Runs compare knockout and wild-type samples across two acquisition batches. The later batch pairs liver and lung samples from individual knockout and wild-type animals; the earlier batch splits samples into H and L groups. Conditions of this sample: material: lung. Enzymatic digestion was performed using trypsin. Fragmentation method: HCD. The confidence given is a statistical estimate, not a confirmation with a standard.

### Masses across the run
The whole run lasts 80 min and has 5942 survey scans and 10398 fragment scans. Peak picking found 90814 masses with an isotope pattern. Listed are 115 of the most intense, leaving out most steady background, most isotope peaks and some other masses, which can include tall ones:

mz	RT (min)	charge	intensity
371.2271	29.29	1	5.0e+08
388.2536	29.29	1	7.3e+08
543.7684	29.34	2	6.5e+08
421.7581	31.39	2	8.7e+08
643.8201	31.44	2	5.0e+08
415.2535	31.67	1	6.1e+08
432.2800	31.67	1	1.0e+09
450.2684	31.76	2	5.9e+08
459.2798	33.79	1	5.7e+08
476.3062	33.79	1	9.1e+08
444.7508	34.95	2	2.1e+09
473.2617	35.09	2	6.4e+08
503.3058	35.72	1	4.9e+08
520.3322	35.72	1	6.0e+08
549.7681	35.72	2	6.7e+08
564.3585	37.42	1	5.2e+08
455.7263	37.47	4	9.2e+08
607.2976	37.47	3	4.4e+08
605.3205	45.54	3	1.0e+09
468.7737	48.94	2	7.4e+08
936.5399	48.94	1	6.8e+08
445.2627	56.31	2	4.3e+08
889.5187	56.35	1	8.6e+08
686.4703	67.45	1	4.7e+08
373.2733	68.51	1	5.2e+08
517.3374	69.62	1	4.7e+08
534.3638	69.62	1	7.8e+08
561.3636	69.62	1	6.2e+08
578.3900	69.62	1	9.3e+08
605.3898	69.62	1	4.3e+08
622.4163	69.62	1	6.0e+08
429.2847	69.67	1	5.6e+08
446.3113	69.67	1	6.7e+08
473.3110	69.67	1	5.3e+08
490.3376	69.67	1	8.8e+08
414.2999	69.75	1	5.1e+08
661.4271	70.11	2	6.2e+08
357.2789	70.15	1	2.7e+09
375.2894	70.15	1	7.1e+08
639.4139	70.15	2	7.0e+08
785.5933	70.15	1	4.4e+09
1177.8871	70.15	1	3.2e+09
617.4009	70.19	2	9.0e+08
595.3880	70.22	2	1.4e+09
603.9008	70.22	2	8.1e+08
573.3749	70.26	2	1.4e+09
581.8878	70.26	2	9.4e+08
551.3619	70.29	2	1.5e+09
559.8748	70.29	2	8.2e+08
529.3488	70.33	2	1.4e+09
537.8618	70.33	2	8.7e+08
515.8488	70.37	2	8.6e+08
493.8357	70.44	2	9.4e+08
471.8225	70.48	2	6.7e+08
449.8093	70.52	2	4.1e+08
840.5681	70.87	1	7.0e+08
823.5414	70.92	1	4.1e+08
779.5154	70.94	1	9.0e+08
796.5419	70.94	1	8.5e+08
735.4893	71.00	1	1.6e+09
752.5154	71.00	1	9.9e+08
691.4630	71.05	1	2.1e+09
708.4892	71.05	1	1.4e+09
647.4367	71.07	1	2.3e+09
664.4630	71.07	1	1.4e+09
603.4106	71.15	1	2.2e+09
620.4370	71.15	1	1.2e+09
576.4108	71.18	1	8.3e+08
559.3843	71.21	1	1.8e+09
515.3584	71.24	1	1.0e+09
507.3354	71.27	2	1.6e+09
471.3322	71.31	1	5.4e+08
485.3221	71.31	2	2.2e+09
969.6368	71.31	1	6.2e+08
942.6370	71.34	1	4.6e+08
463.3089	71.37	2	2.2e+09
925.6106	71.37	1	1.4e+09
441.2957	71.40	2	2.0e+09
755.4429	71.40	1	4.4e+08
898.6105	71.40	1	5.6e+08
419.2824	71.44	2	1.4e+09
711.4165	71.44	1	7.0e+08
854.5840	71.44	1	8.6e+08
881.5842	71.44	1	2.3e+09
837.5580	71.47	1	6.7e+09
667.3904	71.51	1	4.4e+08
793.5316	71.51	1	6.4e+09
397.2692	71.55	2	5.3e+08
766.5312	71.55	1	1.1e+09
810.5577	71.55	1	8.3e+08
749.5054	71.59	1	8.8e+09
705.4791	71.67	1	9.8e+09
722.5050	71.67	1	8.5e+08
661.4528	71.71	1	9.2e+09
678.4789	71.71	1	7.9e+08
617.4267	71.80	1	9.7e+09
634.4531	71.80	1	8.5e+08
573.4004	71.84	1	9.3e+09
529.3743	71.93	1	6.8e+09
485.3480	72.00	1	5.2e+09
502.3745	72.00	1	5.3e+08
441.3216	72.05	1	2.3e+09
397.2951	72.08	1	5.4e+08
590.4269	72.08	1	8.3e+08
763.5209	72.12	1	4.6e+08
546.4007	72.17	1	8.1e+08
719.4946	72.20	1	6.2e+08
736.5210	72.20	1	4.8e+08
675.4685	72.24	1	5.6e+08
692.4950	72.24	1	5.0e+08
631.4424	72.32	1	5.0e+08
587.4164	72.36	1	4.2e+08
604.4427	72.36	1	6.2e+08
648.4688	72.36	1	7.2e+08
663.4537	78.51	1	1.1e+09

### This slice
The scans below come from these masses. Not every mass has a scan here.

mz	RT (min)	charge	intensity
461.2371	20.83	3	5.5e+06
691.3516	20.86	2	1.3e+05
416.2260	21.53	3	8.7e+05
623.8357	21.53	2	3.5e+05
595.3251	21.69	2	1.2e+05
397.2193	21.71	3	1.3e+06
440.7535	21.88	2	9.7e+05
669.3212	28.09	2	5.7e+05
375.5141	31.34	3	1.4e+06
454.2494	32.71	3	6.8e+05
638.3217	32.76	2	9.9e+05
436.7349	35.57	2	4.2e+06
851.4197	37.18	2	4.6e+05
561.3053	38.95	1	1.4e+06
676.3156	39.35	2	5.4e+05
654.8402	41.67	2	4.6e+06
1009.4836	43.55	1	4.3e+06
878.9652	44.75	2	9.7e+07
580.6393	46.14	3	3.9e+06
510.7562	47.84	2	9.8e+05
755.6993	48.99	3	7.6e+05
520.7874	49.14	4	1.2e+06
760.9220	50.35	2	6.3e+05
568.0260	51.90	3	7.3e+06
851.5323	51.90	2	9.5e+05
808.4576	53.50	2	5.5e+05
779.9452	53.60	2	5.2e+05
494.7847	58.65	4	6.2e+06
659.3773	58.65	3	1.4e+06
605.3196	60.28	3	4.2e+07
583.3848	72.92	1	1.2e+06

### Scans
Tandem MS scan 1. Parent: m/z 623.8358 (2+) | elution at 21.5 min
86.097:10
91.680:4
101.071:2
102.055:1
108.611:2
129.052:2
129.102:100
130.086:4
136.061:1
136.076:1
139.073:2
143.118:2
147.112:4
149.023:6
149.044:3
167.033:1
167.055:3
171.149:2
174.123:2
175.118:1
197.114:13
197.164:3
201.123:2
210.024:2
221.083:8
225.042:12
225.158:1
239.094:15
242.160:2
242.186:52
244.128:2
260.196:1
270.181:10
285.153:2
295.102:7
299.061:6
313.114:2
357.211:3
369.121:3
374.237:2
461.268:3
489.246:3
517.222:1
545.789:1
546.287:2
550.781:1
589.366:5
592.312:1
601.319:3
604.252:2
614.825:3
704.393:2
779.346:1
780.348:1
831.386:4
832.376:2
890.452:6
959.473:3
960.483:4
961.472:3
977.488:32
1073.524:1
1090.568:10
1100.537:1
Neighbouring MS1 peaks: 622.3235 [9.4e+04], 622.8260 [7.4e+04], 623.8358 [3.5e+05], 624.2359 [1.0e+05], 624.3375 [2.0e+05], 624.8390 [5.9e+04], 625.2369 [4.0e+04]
Leading candidate: (+57.02)-VLSGEDKSNIK (0.90)
Ion assignments: [(147.112, "y1"), (260.196, "y2"), (374.237, "y3"), (461.268, "y4"), (589.366, "y5"), (704.393, "y6"), (890.452, "y8"), (977.488, "y9"), (489.246, "y9++"), (1090.568, "y10"), (545.789, "y10++"), (270.181, "b2"), (357.211, "b3"), (550.781, "b10++"), (130.086, "y1-NH3"), (959.473, "y9-H2O"), (129.102, "a1"), (242.186, "a2"), (614.825, "precursor-H2O++"), (201.123, "internal LS"), (244.128, "internal DK"), (86.097, "imm. L/I"), (102.055, "imm. E"), (546.287, "y10++ isotope")]

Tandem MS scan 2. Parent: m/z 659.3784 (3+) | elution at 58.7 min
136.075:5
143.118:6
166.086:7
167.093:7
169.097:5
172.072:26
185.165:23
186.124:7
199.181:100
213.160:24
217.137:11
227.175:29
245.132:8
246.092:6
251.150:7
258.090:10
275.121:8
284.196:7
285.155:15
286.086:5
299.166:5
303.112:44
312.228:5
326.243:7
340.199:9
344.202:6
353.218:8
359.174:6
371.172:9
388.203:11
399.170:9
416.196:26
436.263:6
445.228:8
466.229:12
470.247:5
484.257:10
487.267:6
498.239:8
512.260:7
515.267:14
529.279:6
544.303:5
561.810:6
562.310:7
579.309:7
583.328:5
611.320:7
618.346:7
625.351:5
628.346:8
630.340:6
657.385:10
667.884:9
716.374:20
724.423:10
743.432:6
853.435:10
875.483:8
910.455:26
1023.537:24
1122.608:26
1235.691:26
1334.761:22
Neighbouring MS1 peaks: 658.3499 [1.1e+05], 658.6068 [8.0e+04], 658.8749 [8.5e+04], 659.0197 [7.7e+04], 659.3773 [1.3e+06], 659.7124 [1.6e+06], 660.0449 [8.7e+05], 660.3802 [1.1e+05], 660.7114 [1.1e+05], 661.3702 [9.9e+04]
Leading candidate: LLGNMIVIVLGHHLGKDF (0.99)
Ion assignments: [(166.086, "y1"), (466.229, "y4"), (579.309, "y5"), (716.374, "y6"), (853.435, "y7"), (910.455, "y8"), (1023.537, "y9"), (1122.608, "y10"), (561.810, "y10++"), (1235.691, "y11"), (618.346, "y11++"), (1334.761, "y12"), (667.884, "y12++"), (724.423, "y13++"), (875.483, "y16++"), (227.175, "b2"), (284.196, "b3"), (529.279, "b5"), (512.260, "b5-NH3"), (199.181, "a2"), (172.072, "internal GN"), (185.165, "internal IV-CO"), (186.124, "internal GK"), (213.160, "internal IV"), (217.137, "internal MI-CO"), (245.132, "internal MI"), (246.092, "internal NM"), (251.150, "internal HL"), (285.155, "internal LGN"), (303.112, "internal GNM"), (312.228, "internal VIV"), (326.243, "internal IVI"), (344.202, "internal MIV"), (359.174, "internal NMI"), (416.196, "internal LGNM"), (445.228, "internal LGHH"), (562.310, "y10++ isotope")]

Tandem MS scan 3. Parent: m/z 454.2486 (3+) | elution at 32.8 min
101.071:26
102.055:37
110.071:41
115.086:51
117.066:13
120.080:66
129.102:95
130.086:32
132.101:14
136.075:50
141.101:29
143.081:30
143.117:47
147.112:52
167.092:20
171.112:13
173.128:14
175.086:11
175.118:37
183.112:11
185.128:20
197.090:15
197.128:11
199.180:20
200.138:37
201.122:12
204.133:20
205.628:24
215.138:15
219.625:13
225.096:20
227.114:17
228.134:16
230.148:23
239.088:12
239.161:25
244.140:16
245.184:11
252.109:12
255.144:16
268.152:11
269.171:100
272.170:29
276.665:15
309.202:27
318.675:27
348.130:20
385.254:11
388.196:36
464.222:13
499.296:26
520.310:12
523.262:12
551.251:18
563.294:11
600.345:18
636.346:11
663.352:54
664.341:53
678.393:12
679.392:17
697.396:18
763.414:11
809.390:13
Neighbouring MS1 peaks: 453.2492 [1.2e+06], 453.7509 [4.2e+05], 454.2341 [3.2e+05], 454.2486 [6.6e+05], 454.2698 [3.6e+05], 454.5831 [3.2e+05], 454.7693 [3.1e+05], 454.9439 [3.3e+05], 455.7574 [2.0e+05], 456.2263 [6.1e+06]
Leading candidate: (+57.02)-LEGHGLPTNLPR (0.70) or none of these (0.30)
Ion assignments: [(175.118, "y1"), (272.170, "y2"), (385.254, "y3"), (499.296, "y4"), (600.345, "y5"), (697.396, "y6"), (171.112, "b1"), (551.251, "b5"), (664.341, "b6"), (255.144, "y2-NH3"), (679.392, "y6-H2O"), (143.117, "a1"), (523.262, "a5"), (636.346, "a6"), (252.109, "internal GHG"), (102.055, "imm. E"), (110.071, "imm. H")]

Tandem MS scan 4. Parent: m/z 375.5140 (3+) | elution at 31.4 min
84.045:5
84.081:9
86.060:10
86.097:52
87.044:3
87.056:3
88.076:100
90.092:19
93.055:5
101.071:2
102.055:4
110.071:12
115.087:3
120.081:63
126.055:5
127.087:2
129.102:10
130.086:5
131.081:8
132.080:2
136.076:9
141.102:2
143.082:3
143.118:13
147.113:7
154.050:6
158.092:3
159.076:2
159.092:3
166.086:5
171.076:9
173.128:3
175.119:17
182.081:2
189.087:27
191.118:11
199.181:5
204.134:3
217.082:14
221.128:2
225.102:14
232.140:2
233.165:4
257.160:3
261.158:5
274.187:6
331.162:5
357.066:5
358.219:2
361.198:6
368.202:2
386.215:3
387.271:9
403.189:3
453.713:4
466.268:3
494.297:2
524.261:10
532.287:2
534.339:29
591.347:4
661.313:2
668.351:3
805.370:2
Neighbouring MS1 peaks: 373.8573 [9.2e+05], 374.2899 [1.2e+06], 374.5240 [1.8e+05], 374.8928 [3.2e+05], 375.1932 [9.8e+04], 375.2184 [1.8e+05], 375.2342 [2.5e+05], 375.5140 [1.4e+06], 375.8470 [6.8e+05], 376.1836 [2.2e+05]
Leading candidate: AFTGSHYWR (0.90)
Ion assignments: [(175.119, "y1"), (361.198, "y2"), (524.261, "y3"), (661.313, "y4"), (331.162, "y4++"), (805.370, "y6"), (403.189, "y6++"), (453.713, "y7++"), (158.092, "y1-NH3"), (191.118, "a2"), (110.071, "imm. H"), (120.081, "imm. F"), (136.076, "imm. Y"), (159.092, "imm. W")]

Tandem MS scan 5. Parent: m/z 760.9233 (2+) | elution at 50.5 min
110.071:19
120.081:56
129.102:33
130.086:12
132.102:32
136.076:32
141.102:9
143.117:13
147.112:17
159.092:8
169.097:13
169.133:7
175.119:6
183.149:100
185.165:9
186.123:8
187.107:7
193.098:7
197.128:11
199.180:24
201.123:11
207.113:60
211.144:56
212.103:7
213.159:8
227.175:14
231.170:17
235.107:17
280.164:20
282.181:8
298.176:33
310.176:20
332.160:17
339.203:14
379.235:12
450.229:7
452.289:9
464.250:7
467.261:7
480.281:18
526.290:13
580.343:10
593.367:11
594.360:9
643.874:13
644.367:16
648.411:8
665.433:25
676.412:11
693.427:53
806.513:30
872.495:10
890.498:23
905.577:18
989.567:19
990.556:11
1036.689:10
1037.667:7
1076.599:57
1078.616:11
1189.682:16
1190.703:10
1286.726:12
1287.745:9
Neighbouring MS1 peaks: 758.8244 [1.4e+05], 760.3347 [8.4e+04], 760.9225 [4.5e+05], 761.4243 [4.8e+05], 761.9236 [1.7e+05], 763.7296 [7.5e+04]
Leading candidate: SFPLSVEPALGIYK (0.99)
Ion assignments: [(147.112, "y1"), (310.176, "y2"), (480.281, "y4"), (593.367, "y5"), (890.498, "y8"), (989.567, "y9"), (1076.599, "y10"), (1189.682, "y11"), (1286.726, "y12"), (643.874, "y12++"), (235.107, "b2"), (332.160, "b3"), (129.102, "y1-H2O"), (130.086, "y1-NH3"), (872.495, "y8-H2O"), (207.113, "a2"), (280.164, "internal PLS-H2O"), (282.181, "internal PAL"), (298.176, "internal PLS"), (339.203, "internal PALG"), (452.289, "internal PALGI"), (526.290, "internal PLSVE"), (120.081, "imm. F"), (136.076, "imm. Y")]

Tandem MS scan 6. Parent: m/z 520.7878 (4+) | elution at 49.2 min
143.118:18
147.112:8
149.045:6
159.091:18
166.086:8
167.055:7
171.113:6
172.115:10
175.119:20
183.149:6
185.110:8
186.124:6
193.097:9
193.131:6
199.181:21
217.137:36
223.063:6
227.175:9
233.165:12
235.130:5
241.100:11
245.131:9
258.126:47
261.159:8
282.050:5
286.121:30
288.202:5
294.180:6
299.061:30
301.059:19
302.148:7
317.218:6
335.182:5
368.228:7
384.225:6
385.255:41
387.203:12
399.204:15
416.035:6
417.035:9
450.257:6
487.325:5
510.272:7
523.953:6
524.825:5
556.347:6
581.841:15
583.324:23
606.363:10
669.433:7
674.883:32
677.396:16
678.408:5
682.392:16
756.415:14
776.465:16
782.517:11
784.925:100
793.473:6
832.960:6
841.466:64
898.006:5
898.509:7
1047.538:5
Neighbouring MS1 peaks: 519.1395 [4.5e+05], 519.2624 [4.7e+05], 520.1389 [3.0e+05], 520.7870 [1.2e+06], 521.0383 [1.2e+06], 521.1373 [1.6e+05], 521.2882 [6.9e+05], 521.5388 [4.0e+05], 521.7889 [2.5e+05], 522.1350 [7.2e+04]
Leading candidate: (+57.02)-PMILGYWNVRGLTHPIR (0.70) or none of these (0.30)
Ion assignments: [(175.119, "y1"), (288.202, "y2"), (385.255, "y3"), (193.131, "y3++"), (793.473, "y7"), (524.825, "y9++"), (581.841, "y10++"), (674.883, "y11++"), (450.257, "y11+++"), (756.415, "y12++"), (784.925, "y13++"), (841.466, "y14++"), (898.006, "y15++"), (286.121, "b2"), (399.204, "b3"), (368.228, "y3-NH3"), (832.960, "y14-NH3++"), (258.126, "a2"), (143.118, "internal LG-CO"), (171.113, "internal LG"), (199.181, "internal IL-CO"), (217.137, "internal MI-CO"), (227.175, "internal IL"), (245.131, "internal MI"), (159.091, "imm. W"), (898.509, "y15++ isotope")]

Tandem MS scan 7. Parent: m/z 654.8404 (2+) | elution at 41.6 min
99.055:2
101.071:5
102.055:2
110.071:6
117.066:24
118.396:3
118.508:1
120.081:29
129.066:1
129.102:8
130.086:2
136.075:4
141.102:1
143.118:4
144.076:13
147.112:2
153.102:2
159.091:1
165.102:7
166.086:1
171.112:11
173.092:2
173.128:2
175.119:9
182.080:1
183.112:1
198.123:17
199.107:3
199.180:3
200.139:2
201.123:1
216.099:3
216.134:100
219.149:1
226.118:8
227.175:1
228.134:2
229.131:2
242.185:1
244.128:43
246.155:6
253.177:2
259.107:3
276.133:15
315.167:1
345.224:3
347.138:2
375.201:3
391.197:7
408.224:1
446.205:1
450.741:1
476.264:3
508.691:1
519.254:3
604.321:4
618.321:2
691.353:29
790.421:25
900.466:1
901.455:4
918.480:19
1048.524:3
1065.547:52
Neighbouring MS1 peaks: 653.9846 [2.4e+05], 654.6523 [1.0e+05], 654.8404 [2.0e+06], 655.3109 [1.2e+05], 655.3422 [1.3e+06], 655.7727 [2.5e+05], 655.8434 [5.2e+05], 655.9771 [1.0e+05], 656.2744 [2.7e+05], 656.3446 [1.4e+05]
Leading candidate: (+57.02)-SVFQVSQMVAR (0.65) or none of these (0.35)
Ion assignments: [(175.119, "y1"), (246.155, "y2"), (345.224, "y3"), (476.264, "y4"), (604.321, "y5"), (691.353, "y6"), (790.421, "y7"), (918.480, "y8"), (1065.547, "y9"), (244.128, "b2"), (391.197, "b3"), (519.254, "b4"), (618.321, "b5"), (229.131, "y2-NH3"), (900.466, "y8-H2O"), (901.455, "y8-NH3"), (450.741, "y8-H2O++"), (1048.524, "y9-NH3"), (226.118, "b2-H2O"), (117.066, "a1"), (216.134, "a2"), (143.118, "internal VA-CO"), (171.112, "internal VA"), (200.139, "internal QV-CO"), (216.099, "internal SQ"), (228.134, "internal QV"), (276.133, "internal FQ"), (315.167, "internal QVS"), (347.138, "internal SQM"), (375.201, "internal VFQ"), (446.205, "internal VSQM"), (101.071, "imm. Q"), (120.081, "imm. F")]

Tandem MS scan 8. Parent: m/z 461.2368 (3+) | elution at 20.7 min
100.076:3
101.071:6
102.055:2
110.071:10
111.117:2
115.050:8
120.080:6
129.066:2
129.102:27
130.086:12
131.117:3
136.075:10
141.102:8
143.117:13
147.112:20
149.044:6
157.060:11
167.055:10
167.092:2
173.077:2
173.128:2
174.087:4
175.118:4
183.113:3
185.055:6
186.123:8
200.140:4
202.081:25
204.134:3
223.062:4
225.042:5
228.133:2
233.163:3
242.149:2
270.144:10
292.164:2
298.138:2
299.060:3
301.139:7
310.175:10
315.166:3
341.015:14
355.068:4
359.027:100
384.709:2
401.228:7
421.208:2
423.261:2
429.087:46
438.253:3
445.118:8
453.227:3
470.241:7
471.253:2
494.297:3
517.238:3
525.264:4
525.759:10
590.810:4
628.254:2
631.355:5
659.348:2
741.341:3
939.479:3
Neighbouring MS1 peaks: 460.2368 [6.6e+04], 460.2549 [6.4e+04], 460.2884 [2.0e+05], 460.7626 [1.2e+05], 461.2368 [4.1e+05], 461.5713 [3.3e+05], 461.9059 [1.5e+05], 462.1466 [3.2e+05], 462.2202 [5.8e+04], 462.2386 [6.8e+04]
Leading candidate: SNIQGNHHALYK (0.99)
Ion assignments: [(147.112, "y1"), (310.175, "y2"), (423.261, "y3"), (494.297, "y4"), (631.355, "y5"), (384.709, "y6++"), (939.479, "y8"), (470.241, "y8++"), (590.810, "y10++"), (202.081, "b2"), (315.166, "b3"), (129.102, "y1-H2O"), (130.086, "y1-NH3"), (292.164, "y2-H2O"), (525.759, "y9-NH3++"), (185.055, "b2-NH3"), (298.138, "b3-NH3"), (174.087, "a2"), (101.071, "imm. Q"), (110.071, "imm. H"), (136.075, "imm. Y")]

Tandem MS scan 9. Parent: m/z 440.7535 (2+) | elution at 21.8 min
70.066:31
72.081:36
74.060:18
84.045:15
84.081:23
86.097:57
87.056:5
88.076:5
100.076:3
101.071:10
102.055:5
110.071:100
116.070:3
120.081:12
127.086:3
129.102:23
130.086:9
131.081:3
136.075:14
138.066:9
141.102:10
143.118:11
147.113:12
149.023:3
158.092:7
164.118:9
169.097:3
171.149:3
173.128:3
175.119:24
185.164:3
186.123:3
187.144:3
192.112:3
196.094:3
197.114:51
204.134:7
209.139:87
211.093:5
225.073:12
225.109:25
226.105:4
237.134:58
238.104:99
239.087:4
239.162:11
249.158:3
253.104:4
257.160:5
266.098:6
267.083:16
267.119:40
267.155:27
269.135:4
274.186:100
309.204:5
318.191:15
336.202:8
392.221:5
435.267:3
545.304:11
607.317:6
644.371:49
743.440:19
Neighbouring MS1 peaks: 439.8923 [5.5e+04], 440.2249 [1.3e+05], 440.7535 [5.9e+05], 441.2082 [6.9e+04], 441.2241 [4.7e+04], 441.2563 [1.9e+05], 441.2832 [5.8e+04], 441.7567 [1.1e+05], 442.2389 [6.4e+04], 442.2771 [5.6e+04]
Leading candidate: HVVVGDVR (0.99)
Ion assignments: [(175.119, "y1"), (274.186, "y2"), (545.304, "y5"), (644.371, "y6"), (743.440, "y7"), (237.134, "b2"), (336.202, "b3"), (435.267, "b4"), (607.317, "b6"), (158.092, "y1-NH3"), (257.160, "y2-NH3"), (318.191, "b3-H2O"), (209.139, "a2"), (72.081, "imm. V"), (110.071, "imm. H")]

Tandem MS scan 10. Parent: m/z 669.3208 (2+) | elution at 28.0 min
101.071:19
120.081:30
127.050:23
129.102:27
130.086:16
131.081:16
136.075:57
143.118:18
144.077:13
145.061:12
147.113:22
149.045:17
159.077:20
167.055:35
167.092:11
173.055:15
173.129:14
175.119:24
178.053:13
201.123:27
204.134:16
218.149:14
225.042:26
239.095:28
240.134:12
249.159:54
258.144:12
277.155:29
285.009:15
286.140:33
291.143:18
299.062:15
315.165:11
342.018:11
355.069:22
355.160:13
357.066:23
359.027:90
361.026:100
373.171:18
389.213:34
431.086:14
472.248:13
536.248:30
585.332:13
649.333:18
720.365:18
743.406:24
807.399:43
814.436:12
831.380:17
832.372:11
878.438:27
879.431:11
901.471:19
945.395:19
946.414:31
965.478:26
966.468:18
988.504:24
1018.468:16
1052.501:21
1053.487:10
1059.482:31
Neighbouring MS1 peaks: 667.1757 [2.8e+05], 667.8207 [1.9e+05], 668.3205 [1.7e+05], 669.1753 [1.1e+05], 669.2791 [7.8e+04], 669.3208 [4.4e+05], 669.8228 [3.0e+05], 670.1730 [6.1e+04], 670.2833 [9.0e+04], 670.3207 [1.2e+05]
Leading candidate: GDLSSASAIM(+15.99)GNAK (0.99)
Ion assignments: [(147.113, "y1"), (218.149, "y2"), (389.213, "y4"), (536.248, "y5"), (649.333, "y6"), (720.365, "y7"), (807.399, "y8"), (878.438, "y9"), (965.478, "y10"), (1052.501, "y11"), (173.055, "b2"), (286.140, "b3"), (373.171, "b4"), (129.102, "y1-H2O"), (130.086, "y1-NH3"), (201.123, "y2-NH3"), (315.165, "y3-NH3"), (472.248, "y5-CH4SO"), (585.332, "y6-CH4SO"), (743.406, "y8-CH4SO"), (814.436, "y9-CH4SO"), (901.471, "y10-CH4SO"), (988.504, "y11-CH4SO"), (355.160, "b4-H2O"), (145.061, "a2"), (258.144, "a3")]

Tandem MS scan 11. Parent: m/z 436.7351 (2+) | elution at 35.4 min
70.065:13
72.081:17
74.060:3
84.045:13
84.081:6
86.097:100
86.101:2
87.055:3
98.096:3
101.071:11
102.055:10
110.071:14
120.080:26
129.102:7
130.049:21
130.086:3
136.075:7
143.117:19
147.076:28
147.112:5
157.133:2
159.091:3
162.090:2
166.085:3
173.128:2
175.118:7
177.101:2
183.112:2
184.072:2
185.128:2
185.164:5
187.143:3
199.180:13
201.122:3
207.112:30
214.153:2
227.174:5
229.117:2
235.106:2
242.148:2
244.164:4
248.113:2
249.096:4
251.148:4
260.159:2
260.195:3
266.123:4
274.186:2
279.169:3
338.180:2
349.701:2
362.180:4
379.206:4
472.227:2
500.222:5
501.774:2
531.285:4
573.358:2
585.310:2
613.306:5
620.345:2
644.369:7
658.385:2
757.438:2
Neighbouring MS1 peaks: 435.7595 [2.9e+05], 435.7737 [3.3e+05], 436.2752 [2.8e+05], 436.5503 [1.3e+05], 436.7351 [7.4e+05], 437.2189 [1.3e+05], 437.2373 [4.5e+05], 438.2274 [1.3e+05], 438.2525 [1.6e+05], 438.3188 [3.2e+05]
Leading candidate: SFQHLLQ (0.85) or none of these (0.15)
Ion assignments: [(147.076, "y1"), (260.159, "y2"), (235.106, "b2"), (500.222, "b4"), (613.306, "b5"), (130.049, "y1-NH3"), (242.148, "y2-H2O"), (207.112, "a2"), (472.227, "a4"), (585.310, "a5"), (199.180, "internal LL-CO"), (227.174, "internal LL"), (251.148, "internal HL"), (266.123, "internal QH"), (379.206, "internal QHL"), (84.045, "imm. Q-NH3"), (86.097, "imm. L/I"), (101.071, "imm. Q"), (110.071, "imm. H"), (120.080, "imm. F")]

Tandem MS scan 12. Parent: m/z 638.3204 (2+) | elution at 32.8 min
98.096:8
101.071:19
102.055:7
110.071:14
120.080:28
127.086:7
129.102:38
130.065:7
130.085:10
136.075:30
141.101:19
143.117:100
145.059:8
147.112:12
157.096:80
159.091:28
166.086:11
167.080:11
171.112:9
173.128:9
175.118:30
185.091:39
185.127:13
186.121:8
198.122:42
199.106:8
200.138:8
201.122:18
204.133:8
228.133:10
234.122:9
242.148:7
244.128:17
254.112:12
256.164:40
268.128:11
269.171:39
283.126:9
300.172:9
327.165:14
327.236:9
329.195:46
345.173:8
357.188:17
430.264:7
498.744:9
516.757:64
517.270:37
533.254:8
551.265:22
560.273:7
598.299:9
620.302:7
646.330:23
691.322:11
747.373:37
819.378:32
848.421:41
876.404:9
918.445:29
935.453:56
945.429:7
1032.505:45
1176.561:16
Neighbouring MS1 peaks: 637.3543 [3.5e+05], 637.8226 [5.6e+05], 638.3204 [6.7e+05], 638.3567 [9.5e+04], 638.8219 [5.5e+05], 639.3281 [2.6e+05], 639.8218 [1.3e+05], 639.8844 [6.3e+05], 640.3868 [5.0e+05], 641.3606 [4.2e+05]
Leading candidate: VGSPSTTEGWVR (0.99)
Ion assignments: [(175.118, "y1"), (646.330, "y5"), (747.373, "y6"), (848.421, "y7"), (935.453, "y8"), (1032.505, "y9"), (516.757, "y9++"), (560.273, "y10++"), (1176.561, "y11"), (157.096, "b2"), (244.128, "b3"), (551.265, "y10-H2O++"), (129.102, "a2"), (102.055, "imm. E"), (159.091, "imm. W")]

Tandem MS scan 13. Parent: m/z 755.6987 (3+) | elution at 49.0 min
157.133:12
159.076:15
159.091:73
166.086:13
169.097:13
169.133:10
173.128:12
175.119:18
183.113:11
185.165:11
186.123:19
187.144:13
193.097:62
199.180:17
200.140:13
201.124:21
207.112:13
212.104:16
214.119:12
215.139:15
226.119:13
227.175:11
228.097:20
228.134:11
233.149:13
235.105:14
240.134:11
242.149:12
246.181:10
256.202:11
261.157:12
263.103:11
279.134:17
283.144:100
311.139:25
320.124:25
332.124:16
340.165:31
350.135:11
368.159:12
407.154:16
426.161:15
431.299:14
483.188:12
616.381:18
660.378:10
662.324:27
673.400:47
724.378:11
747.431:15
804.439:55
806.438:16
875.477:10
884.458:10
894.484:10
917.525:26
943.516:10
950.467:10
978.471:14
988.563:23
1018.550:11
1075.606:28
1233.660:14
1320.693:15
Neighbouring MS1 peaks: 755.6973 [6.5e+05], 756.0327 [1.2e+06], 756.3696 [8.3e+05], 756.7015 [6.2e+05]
Leading candidate: YFDSFGDLSSASAIMGNAK(+57.02)VK (0.85) or none of these (0.15)
Ion assignments: [(246.181, "y2"), (431.299, "y3"), (616.381, "y5"), (673.400, "y6"), (804.439, "y7"), (917.525, "y8"), (988.563, "y9"), (1075.606, "y10"), (1233.660, "y12"), (1320.693, "y13"), (311.139, "b2"), (426.161, "b3"), (283.144, "a2"), (320.124, "internal FGD"), (332.124, "internal FDS-H2O"), (350.135, "internal FDS"), (407.154, "internal DSFG")]

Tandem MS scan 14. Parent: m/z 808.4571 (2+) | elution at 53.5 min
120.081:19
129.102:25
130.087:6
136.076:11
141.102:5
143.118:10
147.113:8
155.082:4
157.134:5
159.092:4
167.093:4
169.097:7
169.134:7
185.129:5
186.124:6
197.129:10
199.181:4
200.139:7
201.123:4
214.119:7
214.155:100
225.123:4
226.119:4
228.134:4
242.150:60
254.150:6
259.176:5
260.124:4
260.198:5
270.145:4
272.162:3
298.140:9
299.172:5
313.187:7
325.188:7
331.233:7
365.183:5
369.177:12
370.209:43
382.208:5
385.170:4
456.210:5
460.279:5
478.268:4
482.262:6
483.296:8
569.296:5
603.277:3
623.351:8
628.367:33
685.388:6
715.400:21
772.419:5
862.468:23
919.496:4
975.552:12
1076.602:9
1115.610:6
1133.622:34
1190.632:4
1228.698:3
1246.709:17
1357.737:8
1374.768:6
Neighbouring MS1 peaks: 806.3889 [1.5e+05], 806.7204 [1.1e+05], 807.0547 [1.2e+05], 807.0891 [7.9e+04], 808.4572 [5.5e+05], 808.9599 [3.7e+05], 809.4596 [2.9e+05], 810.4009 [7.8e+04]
Leading candidate: (+57.02)-ALQLGTLFSPAEALK (0.70) or none of these (0.30)
Ion assignments: [(147.113, "y1"), (260.198, "y2"), (331.233, "y3"), (460.279, "y4"), (628.367, "y6"), (715.400, "y7"), (862.468, "y8"), (975.552, "y9"), (1076.602, "y10"), (1133.622, "y11"), (1246.709, "y12"), (1374.768, "y13"), (242.150, "b2"), (370.209, "b3"), (483.296, "b4"), (129.102, "y1-H2O"), (130.087, "y1-NH3"), (1115.610, "y11-H2O"), (1228.698, "y12-H2O"), (1357.737, "y13-NH3"), (623.351, "b6-H2O"), (214.155, "a2"), (141.102, "internal PA-CO"), (157.134, "internal AL-CO"), (169.097, "internal PA"), (185.129, "internal AL"), (254.150, "internal LGT-H2O"), (272.162, "internal LGT"), (298.140, "internal PAE"), (299.172, "internal QLG"), (369.177, "internal PAEA"), (385.170, "internal SPAE"), (482.262, "internal PAEAL"), (120.081, "imm. F")]

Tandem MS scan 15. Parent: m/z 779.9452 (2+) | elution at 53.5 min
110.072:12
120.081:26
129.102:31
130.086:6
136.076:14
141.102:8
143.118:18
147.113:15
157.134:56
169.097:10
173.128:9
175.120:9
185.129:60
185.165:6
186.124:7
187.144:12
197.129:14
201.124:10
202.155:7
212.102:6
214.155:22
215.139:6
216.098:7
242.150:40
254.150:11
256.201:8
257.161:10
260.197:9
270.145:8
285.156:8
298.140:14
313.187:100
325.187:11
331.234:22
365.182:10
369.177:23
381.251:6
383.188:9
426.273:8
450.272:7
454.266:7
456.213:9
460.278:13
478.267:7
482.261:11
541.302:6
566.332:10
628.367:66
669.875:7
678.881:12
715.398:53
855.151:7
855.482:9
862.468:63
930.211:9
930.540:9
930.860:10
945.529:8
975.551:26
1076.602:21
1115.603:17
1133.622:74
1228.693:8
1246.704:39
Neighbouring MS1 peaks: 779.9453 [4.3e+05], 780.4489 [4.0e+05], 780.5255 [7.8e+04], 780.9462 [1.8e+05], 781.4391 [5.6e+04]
Leading candidate: ALQLGTLFSPAEALK (0.99)
Ion assignments: [(147.113, "y1"), (260.197, "y2"), (331.234, "y3"), (460.278, "y4"), (628.367, "y6"), (715.398, "y7"), (862.468, "y8"), (975.551, "y9"), (1076.602, "y10"), (1133.622, "y11"), (1246.704, "y12"), (185.129, "b2"), (313.187, "b3"), (426.273, "b4"), (129.102, "y1-H2O"), (130.086, "y1-NH3"), (1115.603, "y11-H2O"), (1228.693, "y12-H2O"), (678.881, "y13-H2O++"), (566.332, "b6-H2O"), (157.134, "a2"), (141.102, "internal PA-CO"), (169.097, "internal PA"), (187.144, "internal TL-CO"), (197.129, "internal TL-H2O"), (214.155, "internal LQ-CO"), (215.139, "internal TL"), (242.150, "internal LQ"), (298.140, "internal PAE"), (369.177, "internal PAEA"), (482.261, "internal PAEAL"), (120.081, "imm. F")]

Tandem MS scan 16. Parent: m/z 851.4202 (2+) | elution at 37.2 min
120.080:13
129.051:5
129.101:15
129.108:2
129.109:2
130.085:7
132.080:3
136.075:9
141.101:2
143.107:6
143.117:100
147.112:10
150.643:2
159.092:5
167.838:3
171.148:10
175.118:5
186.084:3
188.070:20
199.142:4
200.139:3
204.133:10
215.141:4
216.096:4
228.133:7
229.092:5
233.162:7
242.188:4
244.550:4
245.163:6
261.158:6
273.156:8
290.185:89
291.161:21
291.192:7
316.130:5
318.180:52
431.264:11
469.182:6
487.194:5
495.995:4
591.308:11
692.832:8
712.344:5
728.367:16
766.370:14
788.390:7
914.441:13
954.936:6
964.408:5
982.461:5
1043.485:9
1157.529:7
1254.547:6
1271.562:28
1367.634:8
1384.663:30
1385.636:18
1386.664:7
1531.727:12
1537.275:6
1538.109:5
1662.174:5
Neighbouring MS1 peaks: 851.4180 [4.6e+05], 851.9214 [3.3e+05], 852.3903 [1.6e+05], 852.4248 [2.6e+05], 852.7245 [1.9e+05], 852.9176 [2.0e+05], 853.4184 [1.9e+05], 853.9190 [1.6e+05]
Leading candidate: (+57.02)-IFINNEWHNSVSGK (0.85) or none of these (0.15)
Ion assignments: [(147.112, "y1"), (204.133, "y2"), (291.161, "y3"), (591.308, "y6"), (728.367, "y7"), (914.441, "y8"), (1043.485, "y9"), (1157.529, "y10"), (1271.562, "y11"), (1384.663, "y12"), (692.832, "y12++"), (1531.727, "y13"), (766.370, "y13++"), (318.180, "b2"), (431.264, "b3"), (788.390, "b6"), (129.101, "y1-H2O"), (130.085, "y1-NH3"), (273.156, "y3-H2O"), (1254.547, "y11-NH3"), (1367.634, "y12-NH3"), (143.117, "a1"), (290.185, "a2"), (200.139, "internal IN-CO"), (228.133, "internal IN"), (229.092, "internal NN"), (233.162, "internal FI-CO"), (261.158, "internal FI"), (316.130, "internal EW"), (120.080, "imm. F"), (159.092, "imm. W")]

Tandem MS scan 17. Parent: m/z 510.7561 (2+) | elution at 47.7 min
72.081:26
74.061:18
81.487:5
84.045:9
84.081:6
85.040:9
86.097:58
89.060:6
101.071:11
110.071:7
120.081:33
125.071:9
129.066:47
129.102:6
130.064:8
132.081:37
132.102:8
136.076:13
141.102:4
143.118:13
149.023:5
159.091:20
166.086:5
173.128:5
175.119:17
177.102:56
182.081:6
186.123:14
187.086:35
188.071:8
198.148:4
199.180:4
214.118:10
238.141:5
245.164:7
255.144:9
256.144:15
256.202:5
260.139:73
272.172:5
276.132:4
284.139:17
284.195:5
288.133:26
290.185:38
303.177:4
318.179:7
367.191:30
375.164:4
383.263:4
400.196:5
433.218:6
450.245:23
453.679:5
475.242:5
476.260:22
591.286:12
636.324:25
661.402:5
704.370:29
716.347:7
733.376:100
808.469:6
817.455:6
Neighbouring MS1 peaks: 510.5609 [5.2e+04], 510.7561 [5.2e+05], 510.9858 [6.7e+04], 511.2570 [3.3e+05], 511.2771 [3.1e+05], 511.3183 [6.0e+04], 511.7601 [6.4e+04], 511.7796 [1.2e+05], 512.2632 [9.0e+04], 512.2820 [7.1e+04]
Leading candidate: TWPWFQR (0.98)
Ion assignments: [(175.119, "y1"), (303.177, "y2"), (450.245, "y3"), (636.324, "y4"), (733.376, "y5"), (367.191, "y5++"), (288.133, "b2"), (433.218, "y3-NH3"), (716.347, "y5-NH3"), (74.061, "a1"), (260.139, "a2"), (84.045, "imm. Q-NH3"), (101.071, "imm. Q"), (120.081, "imm. F"), (159.091, "imm. W")]

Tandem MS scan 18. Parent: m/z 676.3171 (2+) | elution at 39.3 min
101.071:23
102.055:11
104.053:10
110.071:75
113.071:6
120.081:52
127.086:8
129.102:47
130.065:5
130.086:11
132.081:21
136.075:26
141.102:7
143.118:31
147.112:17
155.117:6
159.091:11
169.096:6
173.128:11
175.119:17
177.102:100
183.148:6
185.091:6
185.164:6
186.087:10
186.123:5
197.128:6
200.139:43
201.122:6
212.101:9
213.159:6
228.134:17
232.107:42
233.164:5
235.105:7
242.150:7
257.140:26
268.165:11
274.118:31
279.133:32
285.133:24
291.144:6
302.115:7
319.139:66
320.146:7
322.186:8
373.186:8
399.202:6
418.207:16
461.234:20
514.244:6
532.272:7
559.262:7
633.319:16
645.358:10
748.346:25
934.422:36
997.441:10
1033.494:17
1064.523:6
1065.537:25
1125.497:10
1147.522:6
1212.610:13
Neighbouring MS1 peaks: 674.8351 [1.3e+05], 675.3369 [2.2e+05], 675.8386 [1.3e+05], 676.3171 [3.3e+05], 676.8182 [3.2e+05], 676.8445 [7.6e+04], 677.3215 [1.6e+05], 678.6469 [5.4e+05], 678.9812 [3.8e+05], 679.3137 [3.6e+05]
Leading candidate: (+57.02)-FNVWDTAGQEK (0.65) or none of these (0.35)
Ion assignments: [(147.112, "y1"), (461.234, "y4"), (532.272, "y5"), (633.319, "y6"), (748.346, "y7"), (934.422, "y8"), (1033.494, "y9"), (319.139, "b2"), (418.207, "b3"), (129.102, "y1-H2O"), (130.086, "y1-NH3"), (302.115, "b2-NH3"), (177.102, "a1"), (291.144, "a2"), (101.071, "imm. Q"), (102.055, "imm. E"), (120.081, "imm. F"), (159.091, "imm. W")]

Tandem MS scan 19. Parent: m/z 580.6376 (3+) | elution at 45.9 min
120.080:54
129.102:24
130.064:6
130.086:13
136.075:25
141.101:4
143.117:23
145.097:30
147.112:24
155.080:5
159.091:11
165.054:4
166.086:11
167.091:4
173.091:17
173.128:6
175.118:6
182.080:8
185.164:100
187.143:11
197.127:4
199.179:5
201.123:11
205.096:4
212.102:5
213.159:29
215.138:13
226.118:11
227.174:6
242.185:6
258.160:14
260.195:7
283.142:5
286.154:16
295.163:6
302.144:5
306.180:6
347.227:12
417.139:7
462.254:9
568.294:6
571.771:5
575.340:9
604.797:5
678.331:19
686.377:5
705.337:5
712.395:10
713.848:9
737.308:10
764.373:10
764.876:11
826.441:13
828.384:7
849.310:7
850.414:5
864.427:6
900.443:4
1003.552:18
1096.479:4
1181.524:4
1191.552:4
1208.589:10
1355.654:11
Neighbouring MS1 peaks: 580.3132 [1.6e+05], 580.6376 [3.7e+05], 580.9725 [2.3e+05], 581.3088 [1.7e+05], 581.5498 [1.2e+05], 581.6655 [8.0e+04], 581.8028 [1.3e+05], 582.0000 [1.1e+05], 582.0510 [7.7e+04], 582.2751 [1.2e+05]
Leading candidate: VITAFN(-17.03)DGLNHLDSLK (0.70) or none of these (0.30)
Ion assignments: [(147.112, "y1"), (260.195, "y2"), (347.227, "y3"), (462.254, "y4"), (575.340, "y5"), (712.395, "y6"), (826.441, "y7"), (1208.589, "y11"), (604.797, "y11++"), (1355.654, "y12"), (678.331, "y12++"), (713.848, "y13++"), (764.373, "y14++"), (213.159, "b2"), (129.102, "y1-H2O"), (130.086, "y1-NH3"), (242.185, "y2-H2O"), (1191.552, "y11-NH3"), (705.337, "y13-NH3++"), (185.164, "a2"), (145.097, "internal TA-CO"), (155.080, "internal TA-H2O"), (173.091, "internal TA"), (173.128, "internal SL-CO"), (187.143, "internal IT-CO"), (197.127, "internal IT-H2O"), (201.123, "internal SL"), (215.138, "internal IT"), (417.139, "internal FN(-17.03)DG"), (120.080, "imm. F"), (764.876, "y14++ isotope")]

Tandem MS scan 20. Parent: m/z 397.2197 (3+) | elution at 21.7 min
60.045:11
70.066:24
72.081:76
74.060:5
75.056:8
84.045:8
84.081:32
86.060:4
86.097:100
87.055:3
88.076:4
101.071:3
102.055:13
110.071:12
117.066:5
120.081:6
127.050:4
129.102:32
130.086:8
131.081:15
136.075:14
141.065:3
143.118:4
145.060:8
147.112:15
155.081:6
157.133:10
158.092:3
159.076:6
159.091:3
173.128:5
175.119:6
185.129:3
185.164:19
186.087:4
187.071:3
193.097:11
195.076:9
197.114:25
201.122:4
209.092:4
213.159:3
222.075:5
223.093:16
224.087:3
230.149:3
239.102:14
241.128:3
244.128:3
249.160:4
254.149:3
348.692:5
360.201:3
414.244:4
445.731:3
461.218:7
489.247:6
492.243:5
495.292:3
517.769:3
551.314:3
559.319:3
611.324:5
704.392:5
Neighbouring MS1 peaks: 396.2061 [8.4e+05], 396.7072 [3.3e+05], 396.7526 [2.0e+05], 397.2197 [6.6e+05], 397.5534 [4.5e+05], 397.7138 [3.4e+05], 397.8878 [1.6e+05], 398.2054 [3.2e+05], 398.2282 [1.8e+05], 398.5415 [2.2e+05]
Relative to scan 1, this peptide measures about 57.02 Da lighter. Shared peaks include scan 1's y1, y6 and y9++. Shifted by that mass: scan 1's b2 to 213.159.
Leading candidate: VLSGEDKSNIK (0.90)
Ion assignments: [(147.112, "y1"), (74.060, "y1++"), (704.392, "y6"), (445.731, "y8++"), (489.247, "y9++"), (213.159, "b2"), (129.102, "y1-H2O"), (130.086, "y1-NH3"), (185.164, "a2"), (60.045, "imm. S"), (72.081, "imm. V"), (84.045, "imm. E-H2O"), (84.081, "imm. K-NH3"), (86.097, "imm. L/I"), (87.055, "imm. N"), (102.055, "imm. E")]

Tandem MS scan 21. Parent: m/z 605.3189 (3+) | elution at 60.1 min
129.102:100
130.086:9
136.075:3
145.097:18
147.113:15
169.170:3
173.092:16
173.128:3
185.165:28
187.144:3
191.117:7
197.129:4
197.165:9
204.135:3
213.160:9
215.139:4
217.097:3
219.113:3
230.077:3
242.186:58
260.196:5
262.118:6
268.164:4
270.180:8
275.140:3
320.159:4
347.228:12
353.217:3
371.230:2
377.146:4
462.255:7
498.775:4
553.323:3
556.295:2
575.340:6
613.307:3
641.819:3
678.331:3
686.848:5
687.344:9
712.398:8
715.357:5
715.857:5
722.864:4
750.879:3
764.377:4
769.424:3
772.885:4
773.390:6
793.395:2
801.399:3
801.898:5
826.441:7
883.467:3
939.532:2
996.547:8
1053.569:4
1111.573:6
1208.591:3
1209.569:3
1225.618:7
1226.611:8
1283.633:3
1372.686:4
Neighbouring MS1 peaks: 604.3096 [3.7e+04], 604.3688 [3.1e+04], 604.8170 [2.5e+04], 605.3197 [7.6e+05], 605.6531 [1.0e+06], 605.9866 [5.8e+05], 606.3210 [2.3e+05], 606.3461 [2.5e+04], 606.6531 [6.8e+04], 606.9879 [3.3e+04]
Leading candidate: no confident match

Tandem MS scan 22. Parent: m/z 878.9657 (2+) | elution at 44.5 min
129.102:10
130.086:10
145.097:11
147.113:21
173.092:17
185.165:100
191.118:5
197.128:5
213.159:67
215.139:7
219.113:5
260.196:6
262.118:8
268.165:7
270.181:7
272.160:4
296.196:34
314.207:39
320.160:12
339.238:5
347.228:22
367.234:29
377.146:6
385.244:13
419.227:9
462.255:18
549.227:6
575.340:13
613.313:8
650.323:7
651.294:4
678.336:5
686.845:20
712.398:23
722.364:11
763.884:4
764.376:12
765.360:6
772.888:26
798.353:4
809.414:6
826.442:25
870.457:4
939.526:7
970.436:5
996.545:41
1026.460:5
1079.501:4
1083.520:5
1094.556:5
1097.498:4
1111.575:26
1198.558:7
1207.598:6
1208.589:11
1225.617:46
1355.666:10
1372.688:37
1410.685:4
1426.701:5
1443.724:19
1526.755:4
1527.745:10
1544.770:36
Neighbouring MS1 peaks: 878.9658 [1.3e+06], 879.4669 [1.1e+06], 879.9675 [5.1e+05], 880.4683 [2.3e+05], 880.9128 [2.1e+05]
Leading candidate: VITAFNDGLNHLDSLK (0.99)
Ion assignments: [(147.113, "y1"), (260.196, "y2"), (347.228, "y3"), (462.255, "y4"), (575.340, "y5"), (712.398, "y6"), (826.442, "y7"), (939.526, "y8"), (996.545, "y9"), (1111.575, "y10"), (1225.617, "y11"), (613.313, "y11++"), (1372.688, "y12"), (686.845, "y12++"), (1443.724, "y13"), (722.364, "y13++"), (1544.770, "y14"), (772.888, "y14++"), (213.159, "b2"), (314.207, "b3"), (385.244, "b4"), (129.102, "y1-H2O"), (130.086, "y1-NH3"), (809.414, "y7-NH3"), (1094.556, "y10-NH3"), (1207.598, "y11-H2O"), (1208.589, "y11-NH3"), (1355.666, "y12-NH3"), (678.336, "y12-NH3++"), (1426.701, "y13-NH3"), (1526.755, "y14-H2O"), (1527.745, "y14-NH3"), (763.884, "y14-H2O++"), (764.376, "y14-NH3++"), (296.196, "b3-H2O"), (367.234, "b4-H2O"), (185.165, "a2"), (870.457, "precursor-NH3++"), (145.097, "internal TA-CO"), (173.092, "internal TA"), (191.118, "internal AF-CO"), (197.128, "internal IT-H2O"), (215.139, "internal IT"), (219.113, "internal AF"), (262.118, "internal FN"), (320.160, "internal TAF"), (377.146, "internal FND")]

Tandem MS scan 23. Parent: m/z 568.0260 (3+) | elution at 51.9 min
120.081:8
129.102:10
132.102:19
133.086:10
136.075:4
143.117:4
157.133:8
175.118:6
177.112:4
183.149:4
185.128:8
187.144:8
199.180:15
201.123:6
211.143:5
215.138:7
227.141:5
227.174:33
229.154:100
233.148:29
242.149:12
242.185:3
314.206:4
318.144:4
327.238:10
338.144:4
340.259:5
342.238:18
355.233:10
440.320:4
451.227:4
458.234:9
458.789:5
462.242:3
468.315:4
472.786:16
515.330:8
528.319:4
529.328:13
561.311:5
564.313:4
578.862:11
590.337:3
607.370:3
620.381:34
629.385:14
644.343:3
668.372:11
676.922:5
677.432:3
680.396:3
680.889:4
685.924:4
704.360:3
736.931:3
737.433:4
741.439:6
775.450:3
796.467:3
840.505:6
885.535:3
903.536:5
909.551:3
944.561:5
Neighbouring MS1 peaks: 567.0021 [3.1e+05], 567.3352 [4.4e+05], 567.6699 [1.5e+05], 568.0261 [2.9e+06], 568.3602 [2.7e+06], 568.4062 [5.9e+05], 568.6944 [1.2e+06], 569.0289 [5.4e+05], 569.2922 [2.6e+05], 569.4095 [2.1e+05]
Leading candidate: LAGLLKPGGHLVTLVTL (0.99)
Ion assignments: [(132.102, "y1"), (233.148, "y2"), (185.128, "b2"), (242.149, "b3"), (355.233, "b4"), (468.315, "b5"), (944.561, "b10"), (472.786, "b10++"), (529.328, "b11++"), (578.862, "b12++"), (629.385, "b13++"), (685.924, "b14++"), (215.138, "y2-H2O"), (314.206, "y3-H2O"), (620.381, "b13-H2O++"), (676.922, "b14-H2O++"), (157.133, "a2"), (327.238, "a4"), (440.320, "a5"), (462.242, "internal PGGHL"), (561.311, "internal PGGHLV")]

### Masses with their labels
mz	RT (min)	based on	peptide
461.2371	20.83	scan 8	SNIQGNHHALYK
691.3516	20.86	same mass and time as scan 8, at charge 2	SNIQGNHHALYK
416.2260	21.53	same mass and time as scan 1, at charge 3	(+57.02)-VLSGEDKSNIK
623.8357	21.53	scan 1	(+57.02)-VLSGEDKSNIK
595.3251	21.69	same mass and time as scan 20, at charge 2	VLSGEDKSNIK
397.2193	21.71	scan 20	VLSGEDKSNIK
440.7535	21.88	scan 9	HVVVGDVR
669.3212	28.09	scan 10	GDLSSASAIM(+15.99)GNAK
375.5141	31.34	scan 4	AFTGSHYWR
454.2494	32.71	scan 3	(+57.02)-LEGHGLPTNLPR (uncertain)
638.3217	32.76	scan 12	VGSPSTTEGWVR
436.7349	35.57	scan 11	SFQHLLQ
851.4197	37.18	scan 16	(+57.02)-IFINNEWHNSVSGK
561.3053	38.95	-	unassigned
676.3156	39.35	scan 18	(+57.02)-FNVWDTAGQEK (uncertain)
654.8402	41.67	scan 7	(+57.02)-SVFQVSQMVAR (uncertain)
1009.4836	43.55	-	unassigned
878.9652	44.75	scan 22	VITAFNDGLNHLDSLK
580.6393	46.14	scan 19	VITAFN(-17.03)DGLNHLDSLK (uncertain)
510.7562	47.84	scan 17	TWPWFQR
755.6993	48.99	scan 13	YFDSFGDLSSASAIMGNAK(+57.02)VK
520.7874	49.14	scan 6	(+57.02)-PMILGYWNVRGLTHPIR (uncertain)
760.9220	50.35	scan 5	SFPLSVEPALGIYK
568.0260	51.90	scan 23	LAGLLKPGGHLVTLVTL
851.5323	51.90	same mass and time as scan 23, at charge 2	LAGLLKPGGHLVTLVTL
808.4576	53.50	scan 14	(+57.02)-ALQLGTLFSPAEALK (uncertain)
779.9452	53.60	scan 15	ALQLGTLFSPAEALK
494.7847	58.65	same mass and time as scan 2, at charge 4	LLGNMIVIVLGHHLGKDF
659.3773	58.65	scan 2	LLGNMIVIVLGHHLGKDF
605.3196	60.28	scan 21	unassigned
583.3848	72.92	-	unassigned